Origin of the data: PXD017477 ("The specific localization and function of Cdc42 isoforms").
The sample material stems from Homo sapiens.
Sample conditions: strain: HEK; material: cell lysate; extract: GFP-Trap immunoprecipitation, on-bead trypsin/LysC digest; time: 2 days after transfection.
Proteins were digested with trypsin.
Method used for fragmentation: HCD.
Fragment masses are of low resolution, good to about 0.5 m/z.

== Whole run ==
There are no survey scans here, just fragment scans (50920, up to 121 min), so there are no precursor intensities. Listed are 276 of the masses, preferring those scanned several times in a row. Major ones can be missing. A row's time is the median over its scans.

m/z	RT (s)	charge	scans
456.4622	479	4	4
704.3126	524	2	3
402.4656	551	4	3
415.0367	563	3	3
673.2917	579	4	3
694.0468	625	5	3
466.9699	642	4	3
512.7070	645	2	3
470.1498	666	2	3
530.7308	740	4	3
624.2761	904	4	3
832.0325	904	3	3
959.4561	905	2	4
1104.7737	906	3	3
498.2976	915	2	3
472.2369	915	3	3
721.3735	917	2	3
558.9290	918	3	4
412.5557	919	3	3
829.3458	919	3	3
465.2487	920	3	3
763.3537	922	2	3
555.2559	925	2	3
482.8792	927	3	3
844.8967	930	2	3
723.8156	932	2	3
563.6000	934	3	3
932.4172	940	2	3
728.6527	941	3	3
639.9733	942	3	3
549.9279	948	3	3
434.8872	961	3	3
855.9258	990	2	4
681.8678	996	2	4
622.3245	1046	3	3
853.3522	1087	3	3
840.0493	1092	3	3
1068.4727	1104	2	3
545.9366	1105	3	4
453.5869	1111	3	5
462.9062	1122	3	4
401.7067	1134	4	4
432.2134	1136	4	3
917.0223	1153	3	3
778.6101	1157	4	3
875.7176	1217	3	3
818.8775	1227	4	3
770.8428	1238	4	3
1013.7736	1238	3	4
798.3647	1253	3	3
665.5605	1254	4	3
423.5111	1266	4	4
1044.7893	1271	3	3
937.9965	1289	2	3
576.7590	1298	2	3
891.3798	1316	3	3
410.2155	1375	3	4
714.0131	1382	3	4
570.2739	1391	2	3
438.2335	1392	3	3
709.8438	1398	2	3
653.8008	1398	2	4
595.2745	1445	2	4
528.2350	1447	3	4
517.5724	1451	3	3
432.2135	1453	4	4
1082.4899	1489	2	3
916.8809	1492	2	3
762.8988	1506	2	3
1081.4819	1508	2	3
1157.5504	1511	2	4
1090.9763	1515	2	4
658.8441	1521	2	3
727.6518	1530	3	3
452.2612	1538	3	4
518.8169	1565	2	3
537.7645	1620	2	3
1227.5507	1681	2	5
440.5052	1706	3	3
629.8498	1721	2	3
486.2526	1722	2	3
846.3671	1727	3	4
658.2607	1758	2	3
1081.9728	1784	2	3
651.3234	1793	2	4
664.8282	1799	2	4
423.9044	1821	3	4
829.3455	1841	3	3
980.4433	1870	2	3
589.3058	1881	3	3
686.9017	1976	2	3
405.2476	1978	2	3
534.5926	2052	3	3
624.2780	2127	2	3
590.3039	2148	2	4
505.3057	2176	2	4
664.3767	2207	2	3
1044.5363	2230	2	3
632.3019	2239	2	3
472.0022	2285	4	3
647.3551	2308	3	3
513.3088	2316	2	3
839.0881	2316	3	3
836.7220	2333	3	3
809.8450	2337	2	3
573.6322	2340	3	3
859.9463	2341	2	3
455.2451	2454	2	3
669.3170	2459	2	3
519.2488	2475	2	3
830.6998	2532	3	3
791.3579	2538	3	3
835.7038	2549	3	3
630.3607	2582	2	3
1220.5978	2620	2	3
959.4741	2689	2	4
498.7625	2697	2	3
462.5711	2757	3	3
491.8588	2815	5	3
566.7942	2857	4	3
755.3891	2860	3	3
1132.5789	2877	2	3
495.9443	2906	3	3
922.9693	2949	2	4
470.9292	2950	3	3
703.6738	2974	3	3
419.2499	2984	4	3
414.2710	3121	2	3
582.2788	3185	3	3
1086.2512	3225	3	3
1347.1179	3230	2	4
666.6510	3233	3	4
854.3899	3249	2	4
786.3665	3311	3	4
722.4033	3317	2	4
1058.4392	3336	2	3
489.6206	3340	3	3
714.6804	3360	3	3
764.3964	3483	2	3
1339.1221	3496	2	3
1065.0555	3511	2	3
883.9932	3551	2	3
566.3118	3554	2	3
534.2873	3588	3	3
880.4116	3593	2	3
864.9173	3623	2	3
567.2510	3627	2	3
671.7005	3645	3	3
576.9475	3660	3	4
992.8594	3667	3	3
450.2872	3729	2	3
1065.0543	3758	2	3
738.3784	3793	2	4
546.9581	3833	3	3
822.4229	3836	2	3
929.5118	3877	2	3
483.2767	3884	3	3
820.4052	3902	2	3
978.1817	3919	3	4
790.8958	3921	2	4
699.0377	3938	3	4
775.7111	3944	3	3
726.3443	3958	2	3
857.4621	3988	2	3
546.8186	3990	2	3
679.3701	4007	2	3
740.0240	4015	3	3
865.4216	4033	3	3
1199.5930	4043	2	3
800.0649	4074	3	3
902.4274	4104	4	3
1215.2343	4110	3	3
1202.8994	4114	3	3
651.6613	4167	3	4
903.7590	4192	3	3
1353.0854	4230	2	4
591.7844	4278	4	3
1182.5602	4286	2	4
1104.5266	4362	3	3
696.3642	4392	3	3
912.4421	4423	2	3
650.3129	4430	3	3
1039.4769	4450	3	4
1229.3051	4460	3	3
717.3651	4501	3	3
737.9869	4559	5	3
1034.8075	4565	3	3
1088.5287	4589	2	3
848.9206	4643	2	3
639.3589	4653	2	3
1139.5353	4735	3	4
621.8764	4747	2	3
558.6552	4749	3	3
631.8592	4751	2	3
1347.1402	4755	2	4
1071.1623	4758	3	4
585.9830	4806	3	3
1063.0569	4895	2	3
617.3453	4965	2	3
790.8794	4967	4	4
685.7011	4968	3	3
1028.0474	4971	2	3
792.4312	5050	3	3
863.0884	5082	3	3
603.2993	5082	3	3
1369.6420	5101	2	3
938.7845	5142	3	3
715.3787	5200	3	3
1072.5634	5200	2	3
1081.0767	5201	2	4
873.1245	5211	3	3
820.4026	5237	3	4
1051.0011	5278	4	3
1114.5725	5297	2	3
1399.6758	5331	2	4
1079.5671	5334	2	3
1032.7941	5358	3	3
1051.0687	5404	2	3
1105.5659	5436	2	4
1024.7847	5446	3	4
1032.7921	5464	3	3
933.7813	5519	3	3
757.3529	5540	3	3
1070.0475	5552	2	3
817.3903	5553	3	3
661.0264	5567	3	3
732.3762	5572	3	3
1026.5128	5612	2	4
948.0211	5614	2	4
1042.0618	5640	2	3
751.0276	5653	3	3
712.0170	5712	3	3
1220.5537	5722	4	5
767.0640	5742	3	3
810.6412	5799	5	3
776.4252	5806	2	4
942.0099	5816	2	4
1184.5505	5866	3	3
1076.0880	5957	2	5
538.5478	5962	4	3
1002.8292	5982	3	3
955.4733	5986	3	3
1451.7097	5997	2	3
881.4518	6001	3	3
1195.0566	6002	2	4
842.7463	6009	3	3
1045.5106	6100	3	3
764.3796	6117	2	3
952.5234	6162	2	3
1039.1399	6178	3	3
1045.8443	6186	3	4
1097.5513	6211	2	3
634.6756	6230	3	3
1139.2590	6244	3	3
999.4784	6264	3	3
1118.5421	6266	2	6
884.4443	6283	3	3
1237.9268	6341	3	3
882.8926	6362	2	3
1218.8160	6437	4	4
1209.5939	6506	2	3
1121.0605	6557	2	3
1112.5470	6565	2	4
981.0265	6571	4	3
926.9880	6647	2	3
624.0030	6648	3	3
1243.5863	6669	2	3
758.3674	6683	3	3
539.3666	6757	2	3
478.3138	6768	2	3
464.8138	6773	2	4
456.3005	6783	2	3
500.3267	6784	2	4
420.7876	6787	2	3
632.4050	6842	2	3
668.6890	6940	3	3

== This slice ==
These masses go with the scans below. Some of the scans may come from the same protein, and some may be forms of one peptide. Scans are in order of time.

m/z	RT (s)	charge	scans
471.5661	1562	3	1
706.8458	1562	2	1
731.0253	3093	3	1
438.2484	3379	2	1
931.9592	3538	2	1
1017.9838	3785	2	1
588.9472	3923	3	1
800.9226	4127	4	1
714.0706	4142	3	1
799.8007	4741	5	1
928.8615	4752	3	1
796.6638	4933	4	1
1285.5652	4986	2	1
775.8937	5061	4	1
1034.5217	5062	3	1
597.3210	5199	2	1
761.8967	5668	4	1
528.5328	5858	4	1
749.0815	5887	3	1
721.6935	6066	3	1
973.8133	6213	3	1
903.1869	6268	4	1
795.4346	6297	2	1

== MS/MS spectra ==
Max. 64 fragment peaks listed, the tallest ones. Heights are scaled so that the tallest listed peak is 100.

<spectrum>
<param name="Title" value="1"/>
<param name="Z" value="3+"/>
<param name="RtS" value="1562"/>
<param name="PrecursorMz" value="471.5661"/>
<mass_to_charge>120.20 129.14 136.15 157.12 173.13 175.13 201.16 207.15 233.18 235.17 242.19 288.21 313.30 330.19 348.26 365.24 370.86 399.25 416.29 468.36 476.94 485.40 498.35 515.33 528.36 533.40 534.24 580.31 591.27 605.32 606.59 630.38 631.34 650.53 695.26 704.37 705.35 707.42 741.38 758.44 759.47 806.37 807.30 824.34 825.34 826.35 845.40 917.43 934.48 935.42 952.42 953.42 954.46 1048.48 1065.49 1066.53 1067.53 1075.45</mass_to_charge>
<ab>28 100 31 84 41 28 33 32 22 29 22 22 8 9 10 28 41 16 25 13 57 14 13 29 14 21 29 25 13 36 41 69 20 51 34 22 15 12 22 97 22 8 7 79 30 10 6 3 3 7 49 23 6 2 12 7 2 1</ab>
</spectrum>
Interpretation: LSFLKEDSQSCR
Estimated probability: 90%
From: MMS19 nucleotide excision repair protein homolog (MMS19, Q96T76)
Fragment assignments:
| m/z | ion |
|---|---|
| 120.20 | Imm-F |
| 157.12 | y1-H2O |
| 173.13 | a2 |
| 175.13 | y1 |
| 201.16 | b2 |
| 330.19 | b3-H2O |
| 348.26 | b3 or y6++ |
| 365.24 | y3 |
| 476.94 | y8++ |
| 533.40 | y9++ |
| 580.31 | y5 |
| 606.59 | y10++ |
| 650.53 | y11++ |
| 695.26 | y6 |
| 806.37 | y7-H2O |
| 824.34 | y7 |
| 825.34 | y7 M+1 |
| 934.48 | y8-H2O |
| 935.42 | y8-NH3 |
| 952.42 | y8 |
| 953.42 | y8 M+1 |
| 1048.48 | b9 |
| 1065.49 | y9 |
| 1066.53 | y9 M+1 |

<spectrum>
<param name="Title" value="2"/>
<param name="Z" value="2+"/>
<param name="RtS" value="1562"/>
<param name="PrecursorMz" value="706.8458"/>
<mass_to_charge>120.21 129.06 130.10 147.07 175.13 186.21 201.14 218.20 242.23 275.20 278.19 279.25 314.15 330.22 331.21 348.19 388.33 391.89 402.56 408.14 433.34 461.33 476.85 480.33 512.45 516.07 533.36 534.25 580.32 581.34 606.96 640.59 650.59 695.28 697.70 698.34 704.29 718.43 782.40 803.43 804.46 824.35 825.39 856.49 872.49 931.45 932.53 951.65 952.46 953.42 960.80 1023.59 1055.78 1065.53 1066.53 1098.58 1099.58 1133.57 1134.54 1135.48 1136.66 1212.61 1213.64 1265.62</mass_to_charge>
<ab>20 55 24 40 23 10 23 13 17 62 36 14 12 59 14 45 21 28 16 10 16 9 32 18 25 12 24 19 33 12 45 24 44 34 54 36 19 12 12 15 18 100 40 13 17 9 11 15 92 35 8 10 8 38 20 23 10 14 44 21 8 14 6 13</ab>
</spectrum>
Same neutral mass as scan 1, in a different charge state and at about the same time. The peaks in common include that scan's y6, y7, y8, y8++, y9, y9++, y10++ and y11++.
Interpretation: LSFLKEDSQSCR
Estimated probability: 90%
From: MMS19 nucleotide excision repair protein homolog (MMS19, Q96T76)
Fragment assignments:
| m/z | ion |
|---|---|
| 120.21 | Imm-F |
| 175.13 | y1 |
| 201.14 | b2 |
| 278.19 | y2 |
| 330.22 | b3-H2O |
| 348.19 | b3 |
| 433.34 | a4 |
| 461.33 | b4 |
| 476.85 | y8++ |
| 533.36 | y9++ |
| 580.32 | y5 |
| 581.34 | y5 M+1 |
| 606.96 | y10++ |
| 650.59 | y11++ |
| 695.28 | y6 |
| 697.70 | prec-H2O++ |
| 718.43 | b6 |
| 824.35 | y7 |
| 825.39 | y7 M+1 |
| 952.46 | y8 |
| 953.42 | y8 M+1 |
| 1065.53 | y9 |
| 1066.53 | y9 M+1 |
| 1212.61 | y10 |
| 1213.64 | y10 M+1 |

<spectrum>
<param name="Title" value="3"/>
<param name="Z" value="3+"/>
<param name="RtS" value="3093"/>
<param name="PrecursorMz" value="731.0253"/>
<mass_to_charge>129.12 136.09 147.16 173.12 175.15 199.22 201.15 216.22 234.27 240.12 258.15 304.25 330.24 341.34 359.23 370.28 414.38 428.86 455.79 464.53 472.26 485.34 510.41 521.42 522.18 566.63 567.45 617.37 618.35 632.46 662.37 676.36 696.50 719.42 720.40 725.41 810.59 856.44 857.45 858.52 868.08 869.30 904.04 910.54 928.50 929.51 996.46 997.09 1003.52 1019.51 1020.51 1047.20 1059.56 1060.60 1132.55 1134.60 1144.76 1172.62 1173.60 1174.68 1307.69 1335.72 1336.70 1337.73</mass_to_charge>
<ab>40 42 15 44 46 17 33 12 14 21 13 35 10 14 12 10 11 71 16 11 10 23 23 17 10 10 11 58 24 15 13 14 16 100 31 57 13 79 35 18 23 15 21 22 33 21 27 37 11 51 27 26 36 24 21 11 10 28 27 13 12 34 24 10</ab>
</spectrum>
Interpretation: RFTPDIPTMLYHGTQEER
Estimated probability: 99%
From: Lymphoid-specific helicase (HELLS, Q9NRZ9)
Fragment assignments:
| m/z | ion |
|---|---|
| 129.12 | a1 |
| 136.09 | Imm-Y |
| 175.15 | y1 |
| 304.25 | y2 or b2 |
| 414.38 | b7++ |
| 428.86 | y7++ |
| 455.79 | y11+++ or b8-H2O++ |
| 485.34 | b4-NH3 |
| 510.41 | y8++ |
| 521.42 | b9-H2O++ |
| 617.37 | b5 |
| 618.35 | b5 M+1 |
| 632.46 | y10++ |
| 662.37 | y5 |
| 719.42 | y6 |
| 720.40 | y6 M+1 |
| 725.41 | prec-H2O+++ |
| 856.44 | y7 |
| 857.45 | y7 M+1 |
| 910.54 | b8-H2O |
| 928.50 | b8 |
| 929.51 | b8 M+1 |
| 1019.51 | y8 |
| 1020.51 | y8 M+1 |
| 1059.56 | b9 |
| 1060.60 | b9 M+1 |
| 1132.55 | y9 |
| 1172.62 | b10 |
| 1335.72 | b11 |
| 1336.70 | b11 M+1 |

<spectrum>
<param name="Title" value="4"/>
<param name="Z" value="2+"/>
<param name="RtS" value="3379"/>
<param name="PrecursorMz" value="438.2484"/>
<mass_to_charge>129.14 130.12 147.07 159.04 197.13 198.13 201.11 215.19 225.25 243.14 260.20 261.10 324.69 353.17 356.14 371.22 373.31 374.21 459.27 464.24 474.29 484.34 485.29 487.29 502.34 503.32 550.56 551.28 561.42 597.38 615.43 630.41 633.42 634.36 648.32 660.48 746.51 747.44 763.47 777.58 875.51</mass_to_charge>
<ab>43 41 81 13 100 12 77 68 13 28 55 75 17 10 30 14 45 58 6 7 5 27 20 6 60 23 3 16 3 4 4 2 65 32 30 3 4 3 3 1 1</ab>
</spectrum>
Interpretation: ELMELLK
Estimated probability: 99%
From: Lymphoid-specific helicase (HELLS, Q9NRZ9)
Fragment assignments:
| m/z | ion |
|---|---|
| 129.14 | y1-H2O |
| 147.07 | y1 |
| 215.19 | a2 |
| 225.25 | b2-H2O |
| 243.14 | b2 |
| 260.20 | y2 |
| 356.14 | b3-H2O |
| 373.31 | y3 |
| 374.21 | b3 |
| 484.34 | y4-H2O |
| 502.34 | y4 |
| 615.43 | y5-H2O |
| 633.42 | y5 |
| 634.36 | y5 M+1 |
| 746.51 | y6 |
| 747.44 | y6 M+1 |

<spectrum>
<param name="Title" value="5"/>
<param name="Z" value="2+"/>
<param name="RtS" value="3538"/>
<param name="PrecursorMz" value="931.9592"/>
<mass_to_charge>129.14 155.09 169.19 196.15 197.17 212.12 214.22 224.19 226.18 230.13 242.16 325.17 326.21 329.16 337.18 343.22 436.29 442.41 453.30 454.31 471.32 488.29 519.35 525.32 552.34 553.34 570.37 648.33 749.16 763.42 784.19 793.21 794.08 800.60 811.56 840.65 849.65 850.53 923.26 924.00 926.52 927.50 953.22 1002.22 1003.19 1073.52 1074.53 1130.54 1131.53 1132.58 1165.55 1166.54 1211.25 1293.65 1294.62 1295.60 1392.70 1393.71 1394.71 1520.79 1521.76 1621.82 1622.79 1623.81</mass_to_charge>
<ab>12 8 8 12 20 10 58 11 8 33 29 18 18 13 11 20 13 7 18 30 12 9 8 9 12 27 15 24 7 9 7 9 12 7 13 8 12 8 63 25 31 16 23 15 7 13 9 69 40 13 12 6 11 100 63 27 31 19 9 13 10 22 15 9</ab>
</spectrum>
Interpretation: QITQVYGFYDECLRK
Estimated probability: 90%
From: Serine/threonine-protein phosphatase 2A catalytic subunit alpha isoform (PPP2CA, P67775) (or a close relative)
Fragment assignments:
| m/z | ion |
|---|---|
| 129.14 | y1-H2O |
| 214.22 | a2 |
| 224.19 | b2-H2O |
| 242.16 | b2 |
| 325.17 | b3-H2O |
| 326.21 | b3-NH3 |
| 343.22 | b3 |
| 453.30 | b4-H2O |
| 454.31 | b4-NH3 |
| 471.32 | b4 |
| 519.35 | y4 |
| 552.34 | b5-H2O |
| 553.34 | b5-NH3 |
| 570.37 | b5 |
| 648.33 | y5 |
| 763.42 | y6 |
| 811.56 | y13++ |
| 923.26 | prec-H2O++ |
| 926.52 | y7 |
| 927.50 | y7 M+1 |
| 1073.52 | y8 |
| 1074.53 | y8 M+1 |
| 1130.54 | y9 |
| 1131.53 | y9 M+1 |
| 1293.65 | y10 |
| 1294.62 | y10 M+1 |
| 1392.70 | y11 |
| 1393.71 | y11 M+1 |
| 1520.79 | y12 |
| 1521.76 | y12 M+1 |
| 1621.82 | y13 |
| 1622.79 | y13 M+1 |

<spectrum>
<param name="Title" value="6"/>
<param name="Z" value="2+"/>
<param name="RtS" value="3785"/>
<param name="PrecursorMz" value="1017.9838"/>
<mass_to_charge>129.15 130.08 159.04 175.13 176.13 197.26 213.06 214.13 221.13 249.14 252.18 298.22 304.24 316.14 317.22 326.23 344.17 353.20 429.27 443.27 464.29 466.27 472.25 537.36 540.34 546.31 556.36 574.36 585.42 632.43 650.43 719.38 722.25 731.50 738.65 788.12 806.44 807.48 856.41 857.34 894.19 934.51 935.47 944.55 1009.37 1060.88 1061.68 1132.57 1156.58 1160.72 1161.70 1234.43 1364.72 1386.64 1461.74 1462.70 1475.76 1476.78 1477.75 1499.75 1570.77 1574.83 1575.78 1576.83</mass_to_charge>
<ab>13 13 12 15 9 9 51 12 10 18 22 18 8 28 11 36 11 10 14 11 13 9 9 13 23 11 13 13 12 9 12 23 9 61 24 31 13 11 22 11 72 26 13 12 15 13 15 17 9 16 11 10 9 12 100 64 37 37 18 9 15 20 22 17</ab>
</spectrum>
Relative to scan 3, this peptide measures about 156.10 Da lighter. Recurring here: that scan's y1, y6, y7, y9 and y10++.
Interpretation: FTPDIPTMLYHGTQEER
Estimated probability: 99%
From: Lymphoid-specific helicase (HELLS, Q9NRZ9)
Fragment assignments:
| m/z | ion |
|---|---|
| 175.13 | y1 |
| 221.13 | a2 |
| 249.14 | b2 |
| 304.24 | y2 |
| 443.27 | b4-H2O |
| 546.31 | a5 |
| 556.36 | b5-H2O |
| 574.36 | b5 |
| 632.43 | y10++ |
| 719.38 | y6 |
| 731.50 | y12++ |
| 788.12 | y13++ |
| 856.41 | y7 |
| 857.34 | y7 M+1 |
| 894.19 | y15++ |
| 944.55 | y16++ |
| 1132.57 | y9 |
| 1364.72 | y11 |
| 1461.74 | y12 |
| 1462.70 | y12 M+1 |
| 1574.83 | y13 |
| 1575.78 | y13 M+1 |

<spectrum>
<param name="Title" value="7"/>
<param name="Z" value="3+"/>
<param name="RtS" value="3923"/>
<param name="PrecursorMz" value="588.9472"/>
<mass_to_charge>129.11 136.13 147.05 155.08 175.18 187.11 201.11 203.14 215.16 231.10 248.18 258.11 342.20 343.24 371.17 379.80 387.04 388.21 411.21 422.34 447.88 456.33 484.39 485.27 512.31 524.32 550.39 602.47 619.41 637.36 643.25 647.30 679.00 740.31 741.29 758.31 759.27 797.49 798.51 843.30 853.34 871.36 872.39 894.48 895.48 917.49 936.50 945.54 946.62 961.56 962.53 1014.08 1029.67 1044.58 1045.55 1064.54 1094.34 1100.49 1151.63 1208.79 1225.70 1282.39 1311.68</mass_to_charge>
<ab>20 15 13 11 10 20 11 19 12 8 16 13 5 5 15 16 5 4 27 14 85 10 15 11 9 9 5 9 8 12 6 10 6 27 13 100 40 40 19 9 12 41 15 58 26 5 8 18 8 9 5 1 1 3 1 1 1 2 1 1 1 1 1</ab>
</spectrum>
Interpretation: TGDHTMDIPGCLLYTK
Estimated probability: 90%
From: Queuine tRNA-ribosyltransferase accessory subunit 2 (QTRT2, Q9H974)
Fragment assignments:
| m/z | ion |
|---|---|
| 129.11 | y1-H2O |
| 136.13 | Imm-Y |
| 147.05 | y1 |
| 231.10 | y2-NH3 |
| 248.18 | y2 |
| 379.80 | b7++ |
| 411.21 | y3 or b4 |
| 447.88 | y8++ |
| 512.31 | b5 |
| 524.32 | y4 |
| 619.41 | y5-H2O |
| 637.36 | y5 |
| 643.25 | b6 |
| 740.31 | y6 or b7-H2O |
| 758.31 | b7 |
| 759.27 | b7 M+1 |
| 797.49 | y7 |
| 798.51 | y7 M+1 |
| 853.34 | b8-H2O |
| 871.36 | b8 |
| 872.39 | b8 M+1 |
| 894.48 | y8 |
| 895.48 | y8 M+1 |

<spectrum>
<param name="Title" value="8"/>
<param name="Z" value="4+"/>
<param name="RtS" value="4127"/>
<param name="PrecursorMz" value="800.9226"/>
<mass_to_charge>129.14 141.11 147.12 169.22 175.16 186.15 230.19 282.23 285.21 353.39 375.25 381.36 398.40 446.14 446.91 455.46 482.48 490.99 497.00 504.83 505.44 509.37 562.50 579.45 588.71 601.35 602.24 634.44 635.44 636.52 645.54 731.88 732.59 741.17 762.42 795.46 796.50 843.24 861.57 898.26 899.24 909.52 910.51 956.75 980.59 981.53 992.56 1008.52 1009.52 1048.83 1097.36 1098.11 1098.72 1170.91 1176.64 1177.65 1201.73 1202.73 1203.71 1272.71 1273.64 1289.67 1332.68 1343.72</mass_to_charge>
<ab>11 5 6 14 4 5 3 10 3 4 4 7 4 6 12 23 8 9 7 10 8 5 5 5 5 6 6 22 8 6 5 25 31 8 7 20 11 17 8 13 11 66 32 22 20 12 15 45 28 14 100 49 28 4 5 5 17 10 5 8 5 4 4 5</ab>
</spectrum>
Interpretation: QRFFTDNVPALVQGFHAAPQDVKPNYLK
Estimated probability: 98%
From: MMS19 nucleotide excision repair protein homolog (MMS19, Q96T76)
Fragment assignments:
| m/z | ion |
|---|---|
| 129.14 | y1-H2O |
| 147.12 | y1 |
| 285.21 | b2 |
| 398.40 | b6++ |
| 455.46 | b7++ |
| 504.83 | b8++ |
| 579.45 | b4 |
| 601.35 | y10++ |
| 634.44 | y5 |
| 635.44 | y5 M+1 |
| 645.54 | b11++ |
| 731.88 | y20+++ |
| 741.17 | y13++ |
| 762.42 | y6 |
| 795.46 | b6 |
| 796.50 | b6 M+1 |
| 843.24 | y15++ |
| 861.57 | y7 |
| 898.26 | y16-H2O++ |
| 909.52 | b7 |
| 910.51 | b7 M+1 |
| 956.75 | y17++ |
| 980.59 | a8 |
| 1008.52 | b8 |
| 1009.52 | b8 M+1 |
| 1048.83 | y19++ |
| 1097.36 | y20++ |
| 1170.91 | b21++ |
| 1176.64 | b10 |
| 1201.73 | y10 |
| 1202.73 | y10 M+1 |
| 1272.71 | y11 or b11-NH3 |
| 1289.67 | b11 |
| 1332.68 | b24++ |
| 1343.72 | y12 |

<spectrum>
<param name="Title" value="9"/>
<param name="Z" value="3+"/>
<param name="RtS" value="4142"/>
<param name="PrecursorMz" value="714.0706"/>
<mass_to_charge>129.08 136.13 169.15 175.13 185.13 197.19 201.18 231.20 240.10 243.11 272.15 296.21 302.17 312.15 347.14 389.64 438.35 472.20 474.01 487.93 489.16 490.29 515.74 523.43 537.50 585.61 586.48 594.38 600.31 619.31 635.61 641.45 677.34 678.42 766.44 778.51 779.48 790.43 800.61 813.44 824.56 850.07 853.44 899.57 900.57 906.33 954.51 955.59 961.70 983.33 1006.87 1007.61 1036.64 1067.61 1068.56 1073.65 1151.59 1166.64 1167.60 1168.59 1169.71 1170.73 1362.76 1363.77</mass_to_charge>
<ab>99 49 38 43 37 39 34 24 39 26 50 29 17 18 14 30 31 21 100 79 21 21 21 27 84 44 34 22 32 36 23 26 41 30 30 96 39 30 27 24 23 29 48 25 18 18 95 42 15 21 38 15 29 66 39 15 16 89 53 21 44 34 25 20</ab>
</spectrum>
Interpretation: KGTLQIHPVVITSFEIAMR
Estimated probability: 99%
From: Lymphoid-specific helicase (HELLS, Q9NRZ9)
Fragment assignments:
| m/z | ion |
|---|---|
| 169.15 | b2-NH3 |
| 175.13 | y1 |
| 438.35 | b8++ |
| 472.20 | y4-H2O |
| 487.93 | b9++ |
| 490.29 | y4 |
| 537.50 | b10++ |
| 619.31 | y5 |
| 635.61 | b12-H2O++ |
| 641.45 | b6 |
| 766.44 | y6 |
| 778.51 | b7 |
| 779.48 | b7 M+1 |
| 853.44 | y7 |
| 954.51 | y8 |
| 955.59 | y8 M+1 |
| 1006.87 | y18++ |
| 1067.61 | y9 |
| 1068.56 | y9 M+1 |
| 1073.65 | b10 |
| 1166.64 | y10 |
| 1167.60 | y10 M+1 |
| 1362.76 | y12 |
| 1363.77 | y12 M+1 |

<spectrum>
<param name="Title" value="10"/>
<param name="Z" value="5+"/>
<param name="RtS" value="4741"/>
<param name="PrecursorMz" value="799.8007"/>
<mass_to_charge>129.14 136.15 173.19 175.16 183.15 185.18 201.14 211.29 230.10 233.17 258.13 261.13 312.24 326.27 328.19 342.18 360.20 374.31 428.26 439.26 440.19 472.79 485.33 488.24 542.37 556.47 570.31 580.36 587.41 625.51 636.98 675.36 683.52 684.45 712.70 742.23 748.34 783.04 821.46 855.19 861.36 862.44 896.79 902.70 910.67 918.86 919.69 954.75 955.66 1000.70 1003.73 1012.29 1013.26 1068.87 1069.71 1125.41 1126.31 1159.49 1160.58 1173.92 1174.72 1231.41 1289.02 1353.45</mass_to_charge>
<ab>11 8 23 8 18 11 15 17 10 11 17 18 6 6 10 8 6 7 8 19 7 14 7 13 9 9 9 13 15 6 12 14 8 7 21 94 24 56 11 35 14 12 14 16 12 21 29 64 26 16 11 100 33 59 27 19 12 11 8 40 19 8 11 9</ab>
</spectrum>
Interpretation: MEDGSLDITQSIEDDPLLDAQLLPHHSLQAHFRPR
Estimated probability: 99%
From: Transmembrane protein 192 (TMEM192, Q8IY95)
Fragment assignments:
| m/z | ion |
|---|---|
| 175.16 | y1 |
| 233.17 | a2 |
| 261.13 | b2 |
| 428.26 | y3 |
| 556.47 | y9++ |
| 675.36 | y17+++ |
| 742.23 | y12++ |
| 748.34 | b7 |
| 783.04 | y20+++ |
| 821.46 | y21+++ |
| 855.19 | y14++ |
| 861.36 | b8 |
| 902.70 | y23+++ |
| 954.75 | y16++ |
| 1012.29 | y17++ |
| 1068.87 | y18++ |
| 1125.41 | y19++ |
| 1159.49 | b11-H2O or y30+++ |
| 1173.92 | y20++ |
| 1231.41 | y21++ |
| 1289.02 | y22++ or y34+++ |
| 1353.45 | y23++ |

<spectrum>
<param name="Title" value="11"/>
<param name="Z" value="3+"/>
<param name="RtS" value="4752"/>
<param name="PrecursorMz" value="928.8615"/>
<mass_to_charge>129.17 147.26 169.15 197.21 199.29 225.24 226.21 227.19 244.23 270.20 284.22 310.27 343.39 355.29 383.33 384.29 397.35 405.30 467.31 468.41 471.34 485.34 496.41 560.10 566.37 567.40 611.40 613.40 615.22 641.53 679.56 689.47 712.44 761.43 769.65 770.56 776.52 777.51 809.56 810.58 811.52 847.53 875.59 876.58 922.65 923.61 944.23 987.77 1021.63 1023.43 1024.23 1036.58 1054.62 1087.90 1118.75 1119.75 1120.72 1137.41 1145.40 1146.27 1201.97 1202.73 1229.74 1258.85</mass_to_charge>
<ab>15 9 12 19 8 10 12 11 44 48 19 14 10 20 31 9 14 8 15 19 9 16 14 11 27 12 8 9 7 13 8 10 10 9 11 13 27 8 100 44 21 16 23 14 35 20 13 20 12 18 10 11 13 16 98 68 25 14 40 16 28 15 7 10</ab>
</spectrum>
Interpretation: VGILLDEASGVNKNQQPVLPAGLQVPK
Estimated probability: 99%
From: Exosome complex component 10 (EXOSC10, Q01780)
Fragment assignments:
| m/z | ion |
|---|---|
| 129.17 | a2 or y1-H2O |
| 147.26 | y1 |
| 226.21 | y2-H2O |
| 244.23 | y2 |
| 270.20 | b3 |
| 343.39 | y3 |
| 355.29 | a4 |
| 383.33 | b4 |
| 384.29 | b4 M+1 |
| 405.30 | y8++ |
| 468.41 | a5 |
| 471.34 | y4 |
| 496.41 | b5 |
| 560.10 | y11++ |
| 611.40 | b6 |
| 641.53 | y6 |
| 712.44 | y7 |
| 809.56 | y8 |
| 810.58 | y8 M+1 |
| 922.65 | y9 |
| 923.61 | y9 M+1 |
| 944.23 | y18++ |
| 987.77 | y19++ |
| 1021.63 | y10 |
| 1023.43 | y20++ |
| 1036.58 | b11-H2O |
| 1054.62 | b11 |
| 1087.90 | y21++ |
| 1118.75 | y11 |
| 1119.75 | y11 M+1 |
| 1145.40 | y22++ |
| 1201.97 | y23++ |
| 1229.74 | y12-NH3 |

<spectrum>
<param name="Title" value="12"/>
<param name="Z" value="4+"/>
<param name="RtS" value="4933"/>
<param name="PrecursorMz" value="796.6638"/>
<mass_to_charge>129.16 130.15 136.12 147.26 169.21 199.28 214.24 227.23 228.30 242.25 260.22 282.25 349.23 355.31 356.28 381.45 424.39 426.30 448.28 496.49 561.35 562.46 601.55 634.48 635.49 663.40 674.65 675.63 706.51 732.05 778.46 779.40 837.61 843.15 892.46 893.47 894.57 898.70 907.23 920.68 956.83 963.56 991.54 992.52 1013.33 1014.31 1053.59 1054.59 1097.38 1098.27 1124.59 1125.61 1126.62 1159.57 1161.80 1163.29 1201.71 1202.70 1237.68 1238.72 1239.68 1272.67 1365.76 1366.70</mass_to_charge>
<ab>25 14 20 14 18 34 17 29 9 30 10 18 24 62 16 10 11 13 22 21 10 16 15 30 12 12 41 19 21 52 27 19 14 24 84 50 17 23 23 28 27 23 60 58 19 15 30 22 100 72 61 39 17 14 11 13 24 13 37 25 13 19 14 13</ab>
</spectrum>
Compared with scan 8, this peptide measures about 17.04 Da lighter. Shared peaks include that scan's y1, y5, y10, y10++, y15++, y20++ and y20+++. Moved by the same mass, divided by the ion's charge: scan 8's b6 to 778.46, b7 to 892.46, b8 to 991.54, b8++ to 496.49, b10 to 1159.57.
Interpretation: [Gln->pyro-Glu]-QRFFTDNVPALVQGFHAAPQDVKPNYLK
Estimated probability: 99%
From: MMS19 nucleotide excision repair protein homolog (MMS19, Q96T76)
Fragment assignments:
| m/z | ion |
|---|---|
| 129.16 | y1-H2O |
| 136.12 | Imm-Y |
| 147.26 | y1 |
| 242.25 | y2-H2O |
| 260.22 | y2 |
| 496.49 | b8++ |
| 562.46 | b4 or y15+++ |
| 601.55 | y10++ |
| 634.48 | y5 |
| 635.49 | y5 M+1 |
| 663.40 | b5 |
| 732.05 | y20+++ |
| 778.46 | b6 |
| 843.15 | y15++ |
| 892.46 | b7 |
| 893.47 | b7 M+1 |
| 907.23 | y16++ |
| 956.83 | y17++ or b17++ |
| 963.56 | a8 |
| 991.54 | b8 |
| 1013.33 | y18++ or b27+++ |
| 1097.38 | y20++ |
| 1159.57 | b10 |
| 1201.71 | y10 |
| 1202.70 | y10 M+1 |
| 1272.67 | b11 or y11 |

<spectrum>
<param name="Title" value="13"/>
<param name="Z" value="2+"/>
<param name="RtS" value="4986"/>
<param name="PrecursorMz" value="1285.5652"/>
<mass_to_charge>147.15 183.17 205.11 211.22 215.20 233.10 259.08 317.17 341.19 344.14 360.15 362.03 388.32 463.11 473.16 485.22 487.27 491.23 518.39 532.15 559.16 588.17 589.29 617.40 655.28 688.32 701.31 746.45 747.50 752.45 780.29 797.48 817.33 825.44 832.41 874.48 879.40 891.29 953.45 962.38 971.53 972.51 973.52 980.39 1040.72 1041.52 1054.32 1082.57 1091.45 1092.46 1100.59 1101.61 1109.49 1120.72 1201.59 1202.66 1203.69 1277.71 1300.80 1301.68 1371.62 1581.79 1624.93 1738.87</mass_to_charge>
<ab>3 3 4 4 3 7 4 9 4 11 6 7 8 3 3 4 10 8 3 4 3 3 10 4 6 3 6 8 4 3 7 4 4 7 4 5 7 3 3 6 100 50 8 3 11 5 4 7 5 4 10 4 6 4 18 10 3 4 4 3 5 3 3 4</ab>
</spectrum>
Interpretation: no peptide assigned

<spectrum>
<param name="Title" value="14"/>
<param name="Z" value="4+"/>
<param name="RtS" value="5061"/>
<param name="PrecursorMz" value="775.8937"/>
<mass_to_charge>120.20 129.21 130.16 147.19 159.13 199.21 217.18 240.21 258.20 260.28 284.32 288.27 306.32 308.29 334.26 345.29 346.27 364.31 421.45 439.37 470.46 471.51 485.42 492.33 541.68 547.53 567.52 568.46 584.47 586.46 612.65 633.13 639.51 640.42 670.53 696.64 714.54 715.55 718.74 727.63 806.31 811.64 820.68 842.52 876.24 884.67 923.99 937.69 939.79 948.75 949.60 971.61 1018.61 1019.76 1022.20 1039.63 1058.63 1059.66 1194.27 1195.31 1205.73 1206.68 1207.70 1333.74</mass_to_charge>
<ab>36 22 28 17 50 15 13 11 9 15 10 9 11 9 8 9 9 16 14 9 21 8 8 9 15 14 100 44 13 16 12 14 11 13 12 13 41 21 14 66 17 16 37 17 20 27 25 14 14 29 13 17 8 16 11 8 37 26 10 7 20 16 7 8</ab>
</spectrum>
Interpretation: ILHGFKDQVGEDNWQQFSEQFPPLLK
Estimated probability: 99%
From: Transportin-2 (TNPO2, O14787)
Fragment assignments:
| m/z | ion |
|---|---|
| 120.20 | Imm-F |
| 129.21 | y1-H2O |
| 130.16 | y1-NH3 |
| 147.19 | y1 |
| 159.13 | Imm-W |
| 199.21 | a2 |
| 260.28 | y2 |
| 284.32 | y5++ |
| 364.31 | b3 |
| 421.45 | b4 |
| 470.46 | y4 or b8++ |
| 547.53 | b14+++ |
| 567.52 | y5 |
| 670.53 | b12++ |
| 696.64 | b6 or y6-H2O |
| 714.54 | y6 |
| 715.55 | y6 M+1 |
| 727.63 | b13++ |
| 811.64 | b14-H2O++ or b7 |
| 820.68 | b14++ |
| 842.52 | y7 |
| 884.67 | b15++ |
| 948.75 | b16++ |
| 971.61 | y8 |
| 1022.20 | b17++ |
| 1058.63 | y9 |
| 1059.66 | y9 M+1 |
| 1194.27 | b20++ or y20-H2O++ |
| 1205.73 | y10 |
| 1333.74 | y11 |

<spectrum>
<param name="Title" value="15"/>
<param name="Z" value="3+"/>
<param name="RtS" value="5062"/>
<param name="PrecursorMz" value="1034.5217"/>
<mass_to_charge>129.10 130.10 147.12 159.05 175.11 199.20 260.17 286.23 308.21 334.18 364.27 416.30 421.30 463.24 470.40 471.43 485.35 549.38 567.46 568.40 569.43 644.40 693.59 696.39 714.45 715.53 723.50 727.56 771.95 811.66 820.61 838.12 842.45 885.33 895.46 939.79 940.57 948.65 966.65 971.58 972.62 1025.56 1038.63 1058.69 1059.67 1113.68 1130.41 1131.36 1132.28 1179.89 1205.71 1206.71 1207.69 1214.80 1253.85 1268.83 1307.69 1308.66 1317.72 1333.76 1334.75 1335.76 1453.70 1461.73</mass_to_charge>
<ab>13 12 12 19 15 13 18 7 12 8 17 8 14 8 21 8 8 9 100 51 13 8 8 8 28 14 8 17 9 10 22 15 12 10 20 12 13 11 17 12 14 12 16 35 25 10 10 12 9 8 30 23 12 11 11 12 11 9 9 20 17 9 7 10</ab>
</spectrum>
Interpretation: ILHGFKDQVGEDNWQQFSEQFPPLLK with an M+1 precursor
Estimated probability: 80%
From: Transportin-2 (TNPO2, O14787), if the peptide is right
Fragment assignments:
| m/z | ion |
|---|---|
| 129.10 | y1-H2O |
| 147.12 | y1 |
| 159.05 | Imm-W |
| 199.20 | a2 |
| 260.17 | y2 |
| 364.27 | b3 |
| 421.30 | b4 |
| 470.40 | y4 |
| 471.43 | y4 M+1 |
| 485.35 | b13+++ |
| 549.38 | y5-H2O |
| 567.46 | y5 |
| 696.39 | b6 |
| 714.45 | y6 |
| 715.53 | y6 M+1 |
| 727.56 | b13++ |
| 811.66 | b14-H2O++ or b7 |
| 820.61 | b14++ |
| 842.45 | y7 |
| 948.65 | b16++ |
| 971.58 | y8 |
| 1038.63 | b9 |
| 1058.69 | y9 |
| 1059.67 | y9 M+1 |
| 1130.41 | b19++ |
| 1205.71 | y10 |
| 1333.76 | y11 |
| 1334.75 | y11 M+1 |
| 1453.70 | b13 |
| 1461.73 | y12 |

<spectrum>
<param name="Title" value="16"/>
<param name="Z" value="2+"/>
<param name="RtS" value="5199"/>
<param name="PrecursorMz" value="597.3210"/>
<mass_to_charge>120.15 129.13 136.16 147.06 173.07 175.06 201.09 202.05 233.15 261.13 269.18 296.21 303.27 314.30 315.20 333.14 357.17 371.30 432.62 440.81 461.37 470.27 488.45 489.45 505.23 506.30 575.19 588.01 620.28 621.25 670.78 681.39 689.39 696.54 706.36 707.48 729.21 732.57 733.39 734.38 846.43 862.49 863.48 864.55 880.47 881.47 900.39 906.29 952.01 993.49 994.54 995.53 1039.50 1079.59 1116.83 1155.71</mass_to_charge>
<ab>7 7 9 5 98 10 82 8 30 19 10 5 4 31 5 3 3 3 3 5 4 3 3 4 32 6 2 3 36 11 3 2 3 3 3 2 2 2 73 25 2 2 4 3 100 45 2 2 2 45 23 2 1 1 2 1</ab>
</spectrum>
Interpretation: SLLFLDNCLR
Estimated probability: 90%
From: Queuine tRNA-ribosyltransferase accessory subunit 2 (QTRT2, Q9H974)
Fragment assignments:
| m/z | ion |
|---|---|
| 120.15 | Imm-F |
| 173.07 | a2 |
| 175.06 | y1 |
| 201.09 | b2 |
| 296.21 | b3-H2O |
| 314.30 | b3 |
| 440.81 | y7++ |
| 461.37 | b4 |
| 505.23 | y4 |
| 506.30 | y4 M+1 |
| 620.28 | y5 |
| 621.25 | y5 M+1 |
| 689.39 | b6 |
| 733.39 | y6 |
| 734.38 | y6 M+1 |
| 862.49 | y7-H2O |
| 863.48 | y7-NH3 |
| 864.55 | y7-NH3 M+1 |
| 880.47 | y7 |
| 881.47 | y7 M+1 |
| 993.49 | y8 |
| 994.54 | y8 M+1 |

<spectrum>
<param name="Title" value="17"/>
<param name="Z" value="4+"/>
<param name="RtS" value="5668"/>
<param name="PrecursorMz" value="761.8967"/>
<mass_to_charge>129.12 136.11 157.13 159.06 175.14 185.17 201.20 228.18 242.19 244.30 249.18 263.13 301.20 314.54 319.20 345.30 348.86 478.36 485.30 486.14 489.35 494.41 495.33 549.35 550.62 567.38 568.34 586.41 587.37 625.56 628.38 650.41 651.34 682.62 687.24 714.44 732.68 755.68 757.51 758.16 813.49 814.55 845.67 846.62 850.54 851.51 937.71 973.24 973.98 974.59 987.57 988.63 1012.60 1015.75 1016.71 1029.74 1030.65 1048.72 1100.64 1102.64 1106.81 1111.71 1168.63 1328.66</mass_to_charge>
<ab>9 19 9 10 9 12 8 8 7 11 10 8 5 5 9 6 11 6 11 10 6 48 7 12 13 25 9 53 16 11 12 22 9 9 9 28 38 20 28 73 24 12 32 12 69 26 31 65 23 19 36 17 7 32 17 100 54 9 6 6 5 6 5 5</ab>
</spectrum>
Interpretation: REVFQTASERVEAEGLAALHSLTACLSR
Estimated probability: 90%
From: MMS19 nucleotide excision repair protein homolog (MMS19, Q96T76)
Fragment assignments:
| m/z | ion |
|---|---|
| 129.12 | a1 |
| 157.13 | y1-H2O |
| 175.14 | y1 |
| 244.30 | y2-H2O |
| 478.36 | y4 |
| 494.41 | y9++ |
| 549.35 | y5 |
| 586.41 | y11++ |
| 625.56 | b17+++ |
| 650.41 | y6 |
| 651.34 | y6 M+1 |
| 732.68 | b20+++ |
| 757.51 | prec-H2O++++ |
| 845.67 | b15++ |
| 850.54 | y8 |
| 851.51 | y8 M+1 |
| 937.71 | b17++ |
| 973.24 | b18++ |
| 987.57 | y9 |
| 988.63 | y9 M+1 |
| 1029.74 | b19++ |
| 1048.72 | b9 |
| 1100.64 | y10 |

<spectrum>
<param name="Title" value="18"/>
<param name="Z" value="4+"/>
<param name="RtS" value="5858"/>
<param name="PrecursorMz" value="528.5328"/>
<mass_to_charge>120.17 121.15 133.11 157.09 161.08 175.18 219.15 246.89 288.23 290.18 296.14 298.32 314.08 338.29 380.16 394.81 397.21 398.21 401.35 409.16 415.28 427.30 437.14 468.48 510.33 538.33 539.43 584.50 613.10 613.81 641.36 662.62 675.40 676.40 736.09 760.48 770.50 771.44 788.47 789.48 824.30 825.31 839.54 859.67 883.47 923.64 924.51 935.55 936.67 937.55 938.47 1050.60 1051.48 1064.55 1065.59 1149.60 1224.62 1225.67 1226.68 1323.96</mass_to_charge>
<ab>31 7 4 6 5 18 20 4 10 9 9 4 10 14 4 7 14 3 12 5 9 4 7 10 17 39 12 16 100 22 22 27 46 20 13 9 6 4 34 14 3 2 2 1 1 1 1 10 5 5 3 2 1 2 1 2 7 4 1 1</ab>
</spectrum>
Interpretation: LPSETIFVGCEFLHHLLR
Estimated probability: 90%
From: Gem-associated protein 4 (GEMIN4, P57678)
Fragment assignments:
| m/z | ion |
|---|---|
| 120.17 | Imm-F |
| 157.09 | y1-H2O |
| 175.18 | y1 |
| 288.23 | y2 |
| 298.32 | b3 |
| 338.29 | y5++ |
| 401.35 | y3 |
| 427.30 | b4 |
| 468.48 | y7++ |
| 510.33 | b5-H2O |
| 538.33 | y4 |
| 539.43 | y4 M+1 |
| 584.50 | y9++ |
| 613.10 | y10++ |
| 641.36 | b6 |
| 662.62 | y11++ or b12++ |
| 675.40 | y5 |
| 676.40 | y5 M+1 |
| 736.09 | y12++ |
| 760.48 | a7 |
| 788.47 | y6 or b7 |
| 935.55 | y7 |
| 936.67 | y7 M+1 |
| 1064.55 | y8 |
| 1065.59 | y8 M+1 |
| 1149.60 | y9-H2O |
| 1224.62 | y10 |
| 1225.67 | y10 M+1 |

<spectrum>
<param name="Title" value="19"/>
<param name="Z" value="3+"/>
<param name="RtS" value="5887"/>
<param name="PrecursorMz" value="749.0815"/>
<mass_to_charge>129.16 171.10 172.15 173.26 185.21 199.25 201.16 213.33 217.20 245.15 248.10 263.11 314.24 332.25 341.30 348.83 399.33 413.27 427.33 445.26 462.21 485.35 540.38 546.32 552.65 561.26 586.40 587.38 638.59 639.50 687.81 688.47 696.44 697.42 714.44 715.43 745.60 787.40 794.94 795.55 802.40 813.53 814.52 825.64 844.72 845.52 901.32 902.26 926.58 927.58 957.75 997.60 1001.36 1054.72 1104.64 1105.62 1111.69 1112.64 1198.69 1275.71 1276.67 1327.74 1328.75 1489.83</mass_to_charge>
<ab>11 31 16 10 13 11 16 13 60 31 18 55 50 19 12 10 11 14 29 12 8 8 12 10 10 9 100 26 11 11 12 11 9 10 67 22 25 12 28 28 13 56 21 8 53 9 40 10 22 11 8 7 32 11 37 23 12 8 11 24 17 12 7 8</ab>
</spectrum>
Interpretation: MLSLLVVDVGNPEEVRLFSK
Estimated probability: 99%
From: Gem-associated protein 4 (GEMIN4, P57678)
Fragment assignments:
| m/z | ion |
|---|---|
| 129.16 | y1-H2O |
| 217.20 | a2 |
| 245.15 | b2 |
| 314.24 | b3-H2O |
| 332.25 | b3 |
| 427.33 | b4-H2O |
| 445.26 | b4 |
| 540.38 | b5-H2O |
| 638.59 | y11++ |
| 639.50 | b6-H2O |
| 687.81 | y12++ |
| 745.60 | y13++ |
| 794.94 | y14++ |
| 844.72 | y15++ |
| 901.32 | y16++ |
| 957.75 | y17++ |
| 997.60 | b18-H2O++ |
| 1001.36 | y18++ |
| 1104.64 | y9 |
| 1105.62 | y9 M+1 |
| 1275.71 | y11 |
| 1276.67 | y11 M+1 |
| 1489.83 | y13 |

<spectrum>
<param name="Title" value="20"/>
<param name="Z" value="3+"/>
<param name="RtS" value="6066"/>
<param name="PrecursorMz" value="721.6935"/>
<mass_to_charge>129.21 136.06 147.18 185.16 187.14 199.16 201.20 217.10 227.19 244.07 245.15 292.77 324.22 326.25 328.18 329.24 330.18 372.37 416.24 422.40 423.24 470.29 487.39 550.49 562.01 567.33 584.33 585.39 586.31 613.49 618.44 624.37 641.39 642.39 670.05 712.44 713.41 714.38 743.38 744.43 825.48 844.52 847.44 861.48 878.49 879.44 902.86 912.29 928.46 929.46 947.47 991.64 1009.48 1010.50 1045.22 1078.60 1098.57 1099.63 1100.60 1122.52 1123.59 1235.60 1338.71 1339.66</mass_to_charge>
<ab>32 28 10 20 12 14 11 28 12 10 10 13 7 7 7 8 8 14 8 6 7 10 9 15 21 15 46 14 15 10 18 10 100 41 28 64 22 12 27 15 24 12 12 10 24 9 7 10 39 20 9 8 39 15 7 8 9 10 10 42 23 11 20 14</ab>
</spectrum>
Interpretation: DAGSPHALEMLLCLAGPASGPR
Estimated probability: 90%
From: Probable inactive tRNA-specific adenosine deaminase-like protein 3 (ADAT3, Q96EY9)
Fragment assignments:
| m/z | ion |
|---|---|
| 187.14 | b2 |
| 244.07 | b3 |
| 292.77 | y6++ |
| 329.24 | y3 |
| 416.24 | y4 |
| 470.29 | y5-NH3 |
| 487.39 | y5 |
| 562.01 | b11++ |
| 567.33 | y6-NH3 |
| 584.33 | y6 |
| 585.39 | y6 M+1 |
| 618.44 | b12++ |
| 624.37 | y7-NH3 |
| 641.39 | y7 |
| 642.39 | y7 M+1 |
| 670.05 | b13++ |
| 712.44 | y8 |
| 713.41 | y8 M+1 |
| 825.48 | y9 |
| 878.49 | b9 |
| 879.44 | b9 M+1 |
| 928.46 | y10 |
| 929.46 | y10 M+1 |
| 1009.48 | b10 |
| 1010.50 | b10 M+1 |
| 1122.52 | b11 |
| 1123.59 | b11 M+1 |
| 1235.60 | b12 |
| 1338.71 | b13 |
| 1339.66 | b13 M+1 |

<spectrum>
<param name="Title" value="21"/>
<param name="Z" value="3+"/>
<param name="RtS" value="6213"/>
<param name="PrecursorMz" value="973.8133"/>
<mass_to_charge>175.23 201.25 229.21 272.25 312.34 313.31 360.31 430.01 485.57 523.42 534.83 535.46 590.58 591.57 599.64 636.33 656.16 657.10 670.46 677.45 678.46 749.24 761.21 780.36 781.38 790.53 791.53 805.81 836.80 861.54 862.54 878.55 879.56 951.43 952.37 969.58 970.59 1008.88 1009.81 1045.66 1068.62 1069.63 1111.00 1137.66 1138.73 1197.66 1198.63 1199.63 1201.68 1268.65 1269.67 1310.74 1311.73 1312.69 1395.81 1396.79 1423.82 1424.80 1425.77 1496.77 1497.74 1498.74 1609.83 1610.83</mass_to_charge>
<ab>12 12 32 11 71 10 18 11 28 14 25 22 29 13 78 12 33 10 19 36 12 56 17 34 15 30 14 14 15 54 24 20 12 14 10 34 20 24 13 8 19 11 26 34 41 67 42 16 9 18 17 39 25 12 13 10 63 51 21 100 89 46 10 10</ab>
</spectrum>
Interpretation: not identified

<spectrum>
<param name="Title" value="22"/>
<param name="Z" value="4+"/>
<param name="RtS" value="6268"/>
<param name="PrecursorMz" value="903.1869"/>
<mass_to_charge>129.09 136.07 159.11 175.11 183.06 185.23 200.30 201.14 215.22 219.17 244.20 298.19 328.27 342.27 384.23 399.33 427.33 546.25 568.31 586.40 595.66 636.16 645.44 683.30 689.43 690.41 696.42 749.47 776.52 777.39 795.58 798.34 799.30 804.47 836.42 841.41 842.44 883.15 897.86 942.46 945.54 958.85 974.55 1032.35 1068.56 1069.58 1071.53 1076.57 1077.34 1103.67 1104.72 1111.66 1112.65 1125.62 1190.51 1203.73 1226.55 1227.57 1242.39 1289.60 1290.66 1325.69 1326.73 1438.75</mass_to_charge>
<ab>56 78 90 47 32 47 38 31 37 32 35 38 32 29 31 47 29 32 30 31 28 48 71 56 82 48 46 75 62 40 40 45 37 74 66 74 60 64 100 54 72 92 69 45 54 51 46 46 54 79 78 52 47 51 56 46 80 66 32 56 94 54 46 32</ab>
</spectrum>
Interpretation: VFHGADSDIEWLQKDFGLYVVNMFDTHQAAR
Estimated probability: 90%
From: Exosome complex component 10 (EXOSC10, Q01780)
Fragment assignments:
| m/z | ion |
|---|---|
| 136.07 | Imm-Y |
| 159.11 | Imm-W |
| 175.11 | y1 |
| 219.17 | a2 |
| 342.27 | y6++ |
| 384.23 | b3 |
| 427.33 | y4-H2O |
| 595.66 | y10++ |
| 683.30 | y6 |
| 798.34 | y7 |
| 942.46 | b9 |
| 945.54 | y8 |
| 1071.53 | b10 |
| 1076.57 | y9 |
| 1111.66 | b19++ |
| 1190.51 | y10 |
| 1289.60 | y11 |

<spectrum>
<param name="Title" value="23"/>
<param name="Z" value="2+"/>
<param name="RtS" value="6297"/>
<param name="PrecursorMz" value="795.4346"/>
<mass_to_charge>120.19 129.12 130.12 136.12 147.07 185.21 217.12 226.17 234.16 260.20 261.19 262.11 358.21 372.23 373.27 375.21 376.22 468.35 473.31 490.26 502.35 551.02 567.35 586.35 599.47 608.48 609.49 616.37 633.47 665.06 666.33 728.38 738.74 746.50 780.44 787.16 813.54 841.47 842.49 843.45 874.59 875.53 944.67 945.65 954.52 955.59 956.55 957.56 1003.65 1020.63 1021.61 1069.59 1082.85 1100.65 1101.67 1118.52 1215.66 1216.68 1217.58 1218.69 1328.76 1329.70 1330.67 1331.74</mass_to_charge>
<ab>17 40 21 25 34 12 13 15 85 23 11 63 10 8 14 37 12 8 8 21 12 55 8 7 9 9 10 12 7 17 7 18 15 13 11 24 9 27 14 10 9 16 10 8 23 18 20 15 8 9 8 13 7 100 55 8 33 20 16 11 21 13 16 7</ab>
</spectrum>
Against scan 4, the neutral mass is about 714.37 Da heavier. Recurring here: that scan's y1, y2, y3, y4, y5 and y6.
Interpretation: NFLDPKELMELLK
Estimated probability: 99%
From: Lymphoid-specific helicase (HELLS, Q9NRZ9)
Fragment assignments:
| m/z | ion |
|---|---|
| 120.19 | Imm-F |
| 129.12 | y1-H2O |
| 147.07 | y1 |
| 234.16 | a2 |
| 260.20 | y2 |
| 262.11 | b2 |
| 358.21 | b3-NH3 |
| 373.27 | y3 |
| 375.21 | b3 |
| 376.22 | b3 M+1 |
| 473.31 | b4-NH3 |
| 490.26 | b4 |
| 502.35 | y4 |
| 551.02 | y9++ |
| 608.48 | y10++ |
| 609.49 | b10++ |
| 616.37 | y5-NH3 |
| 633.47 | y5 |
| 665.06 | y11++ |
| 666.33 | b11++ |
| 746.50 | y6 |
| 875.53 | y7 |
| 1003.65 | y8 |
| 1100.65 | y9 |
| 1101.67 | y9 M+1 |
| 1215.66 | y10 |
| 1216.68 | y10 M+1 |
| 1328.76 | y11 |
| 1329.70 | y11 M+1 |
| 1330.67 | b11 |
| 1331.74 | b11 M+1 |

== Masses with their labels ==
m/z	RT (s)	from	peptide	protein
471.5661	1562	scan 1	LSFLKEDSQSCR	MMS19
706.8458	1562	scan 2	LSFLKEDSQSCR	MMS19
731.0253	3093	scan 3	RFTPDIPTMLYHGTQEER	HELLS
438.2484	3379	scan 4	ELMELLK	HELLS
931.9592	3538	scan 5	QITQVYGFYDECLRK	PPP2CA (or a close relative)
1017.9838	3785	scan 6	FTPDIPTMLYHGTQEER	HELLS
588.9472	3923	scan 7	TGDHTMDIPGCLLYTK	QTRT2
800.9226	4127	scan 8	QRFFTDNVPALVQGFHAAPQDVKPNYLK	MMS19
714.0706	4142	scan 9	KGTLQIHPVVITSFEIAMR	HELLS
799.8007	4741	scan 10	MEDGSLDITQSIEDDPLLDAQLLPHHSLQAHFRPR	TMEM192
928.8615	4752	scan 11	VGILLDEASGVNKNQQPVLPAGLQVPK	EXOSC10
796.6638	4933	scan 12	[Gln->pyro-Glu]-QRFFTDNVPALVQGFHAAPQDVKPNYLK	MMS19
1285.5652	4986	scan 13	unlabelled	-
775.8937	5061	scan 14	ILHGFKDQVGEDNWQQFSEQFPPLLK	TNPO2
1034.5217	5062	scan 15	ILHGFKDQVGEDNWQQFSEQFPPLLK with an M+1 precursor (uncertain)	TNPO2, if the peptide is right
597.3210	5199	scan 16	SLLFLDNCLR	QTRT2
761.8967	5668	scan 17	REVFQTASERVEAEGLAALHSLTACLSR	MMS19
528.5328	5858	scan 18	LPSETIFVGCEFLHHLLR	GEMIN4
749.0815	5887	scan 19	MLSLLVVDVGNPEEVRLFSK	GEMIN4
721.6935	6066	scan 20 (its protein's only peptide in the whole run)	DAGSPHALEMLLCLAGPASGPR	ADAT3 (rests on one peptide)
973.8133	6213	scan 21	unlabelled	-
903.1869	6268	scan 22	VFHGADSDIEWLQKDFGLYVVNMFDTHQAAR	EXOSC10
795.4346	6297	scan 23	NFLDPKELMELLK	HELLS

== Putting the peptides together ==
- Scans 1, 2, 8, 12 and 17: 3 peptides of MMS19 nucleotide excision repair protein homolog (MMS19, Q96T76). These scans cover residues 307-334, 492-503 and 866-893 of its 1030 residues.
- Scans 3, 4, 6, 9 and 23: 5 peptides of Lymphoid-specific helicase (HELLS, Q9NRZ9). These scans cover residues 292-309, 320-338 and 764-776 of its 838 residues.
- Scans 7 and 16: 2 peptides of Queuine tRNA-ribosyltransferase accessory subunit 2 (QTRT2, Q9H974). These scans cover residues 23-38 and 167-176 of its 415 residues.
- Scans 11 and 22: 2 peptides of Exosome complex component 10 (EXOSC10, Q01780). These scans cover residues 124-150 and 364-394 of its 885 residues.
- Scans 18 and 19: 2 peptides of Gem-associated protein 4 (GEMIN4, P57678). These scans cover residues 308-325 and 832-851 of its 1058 residues.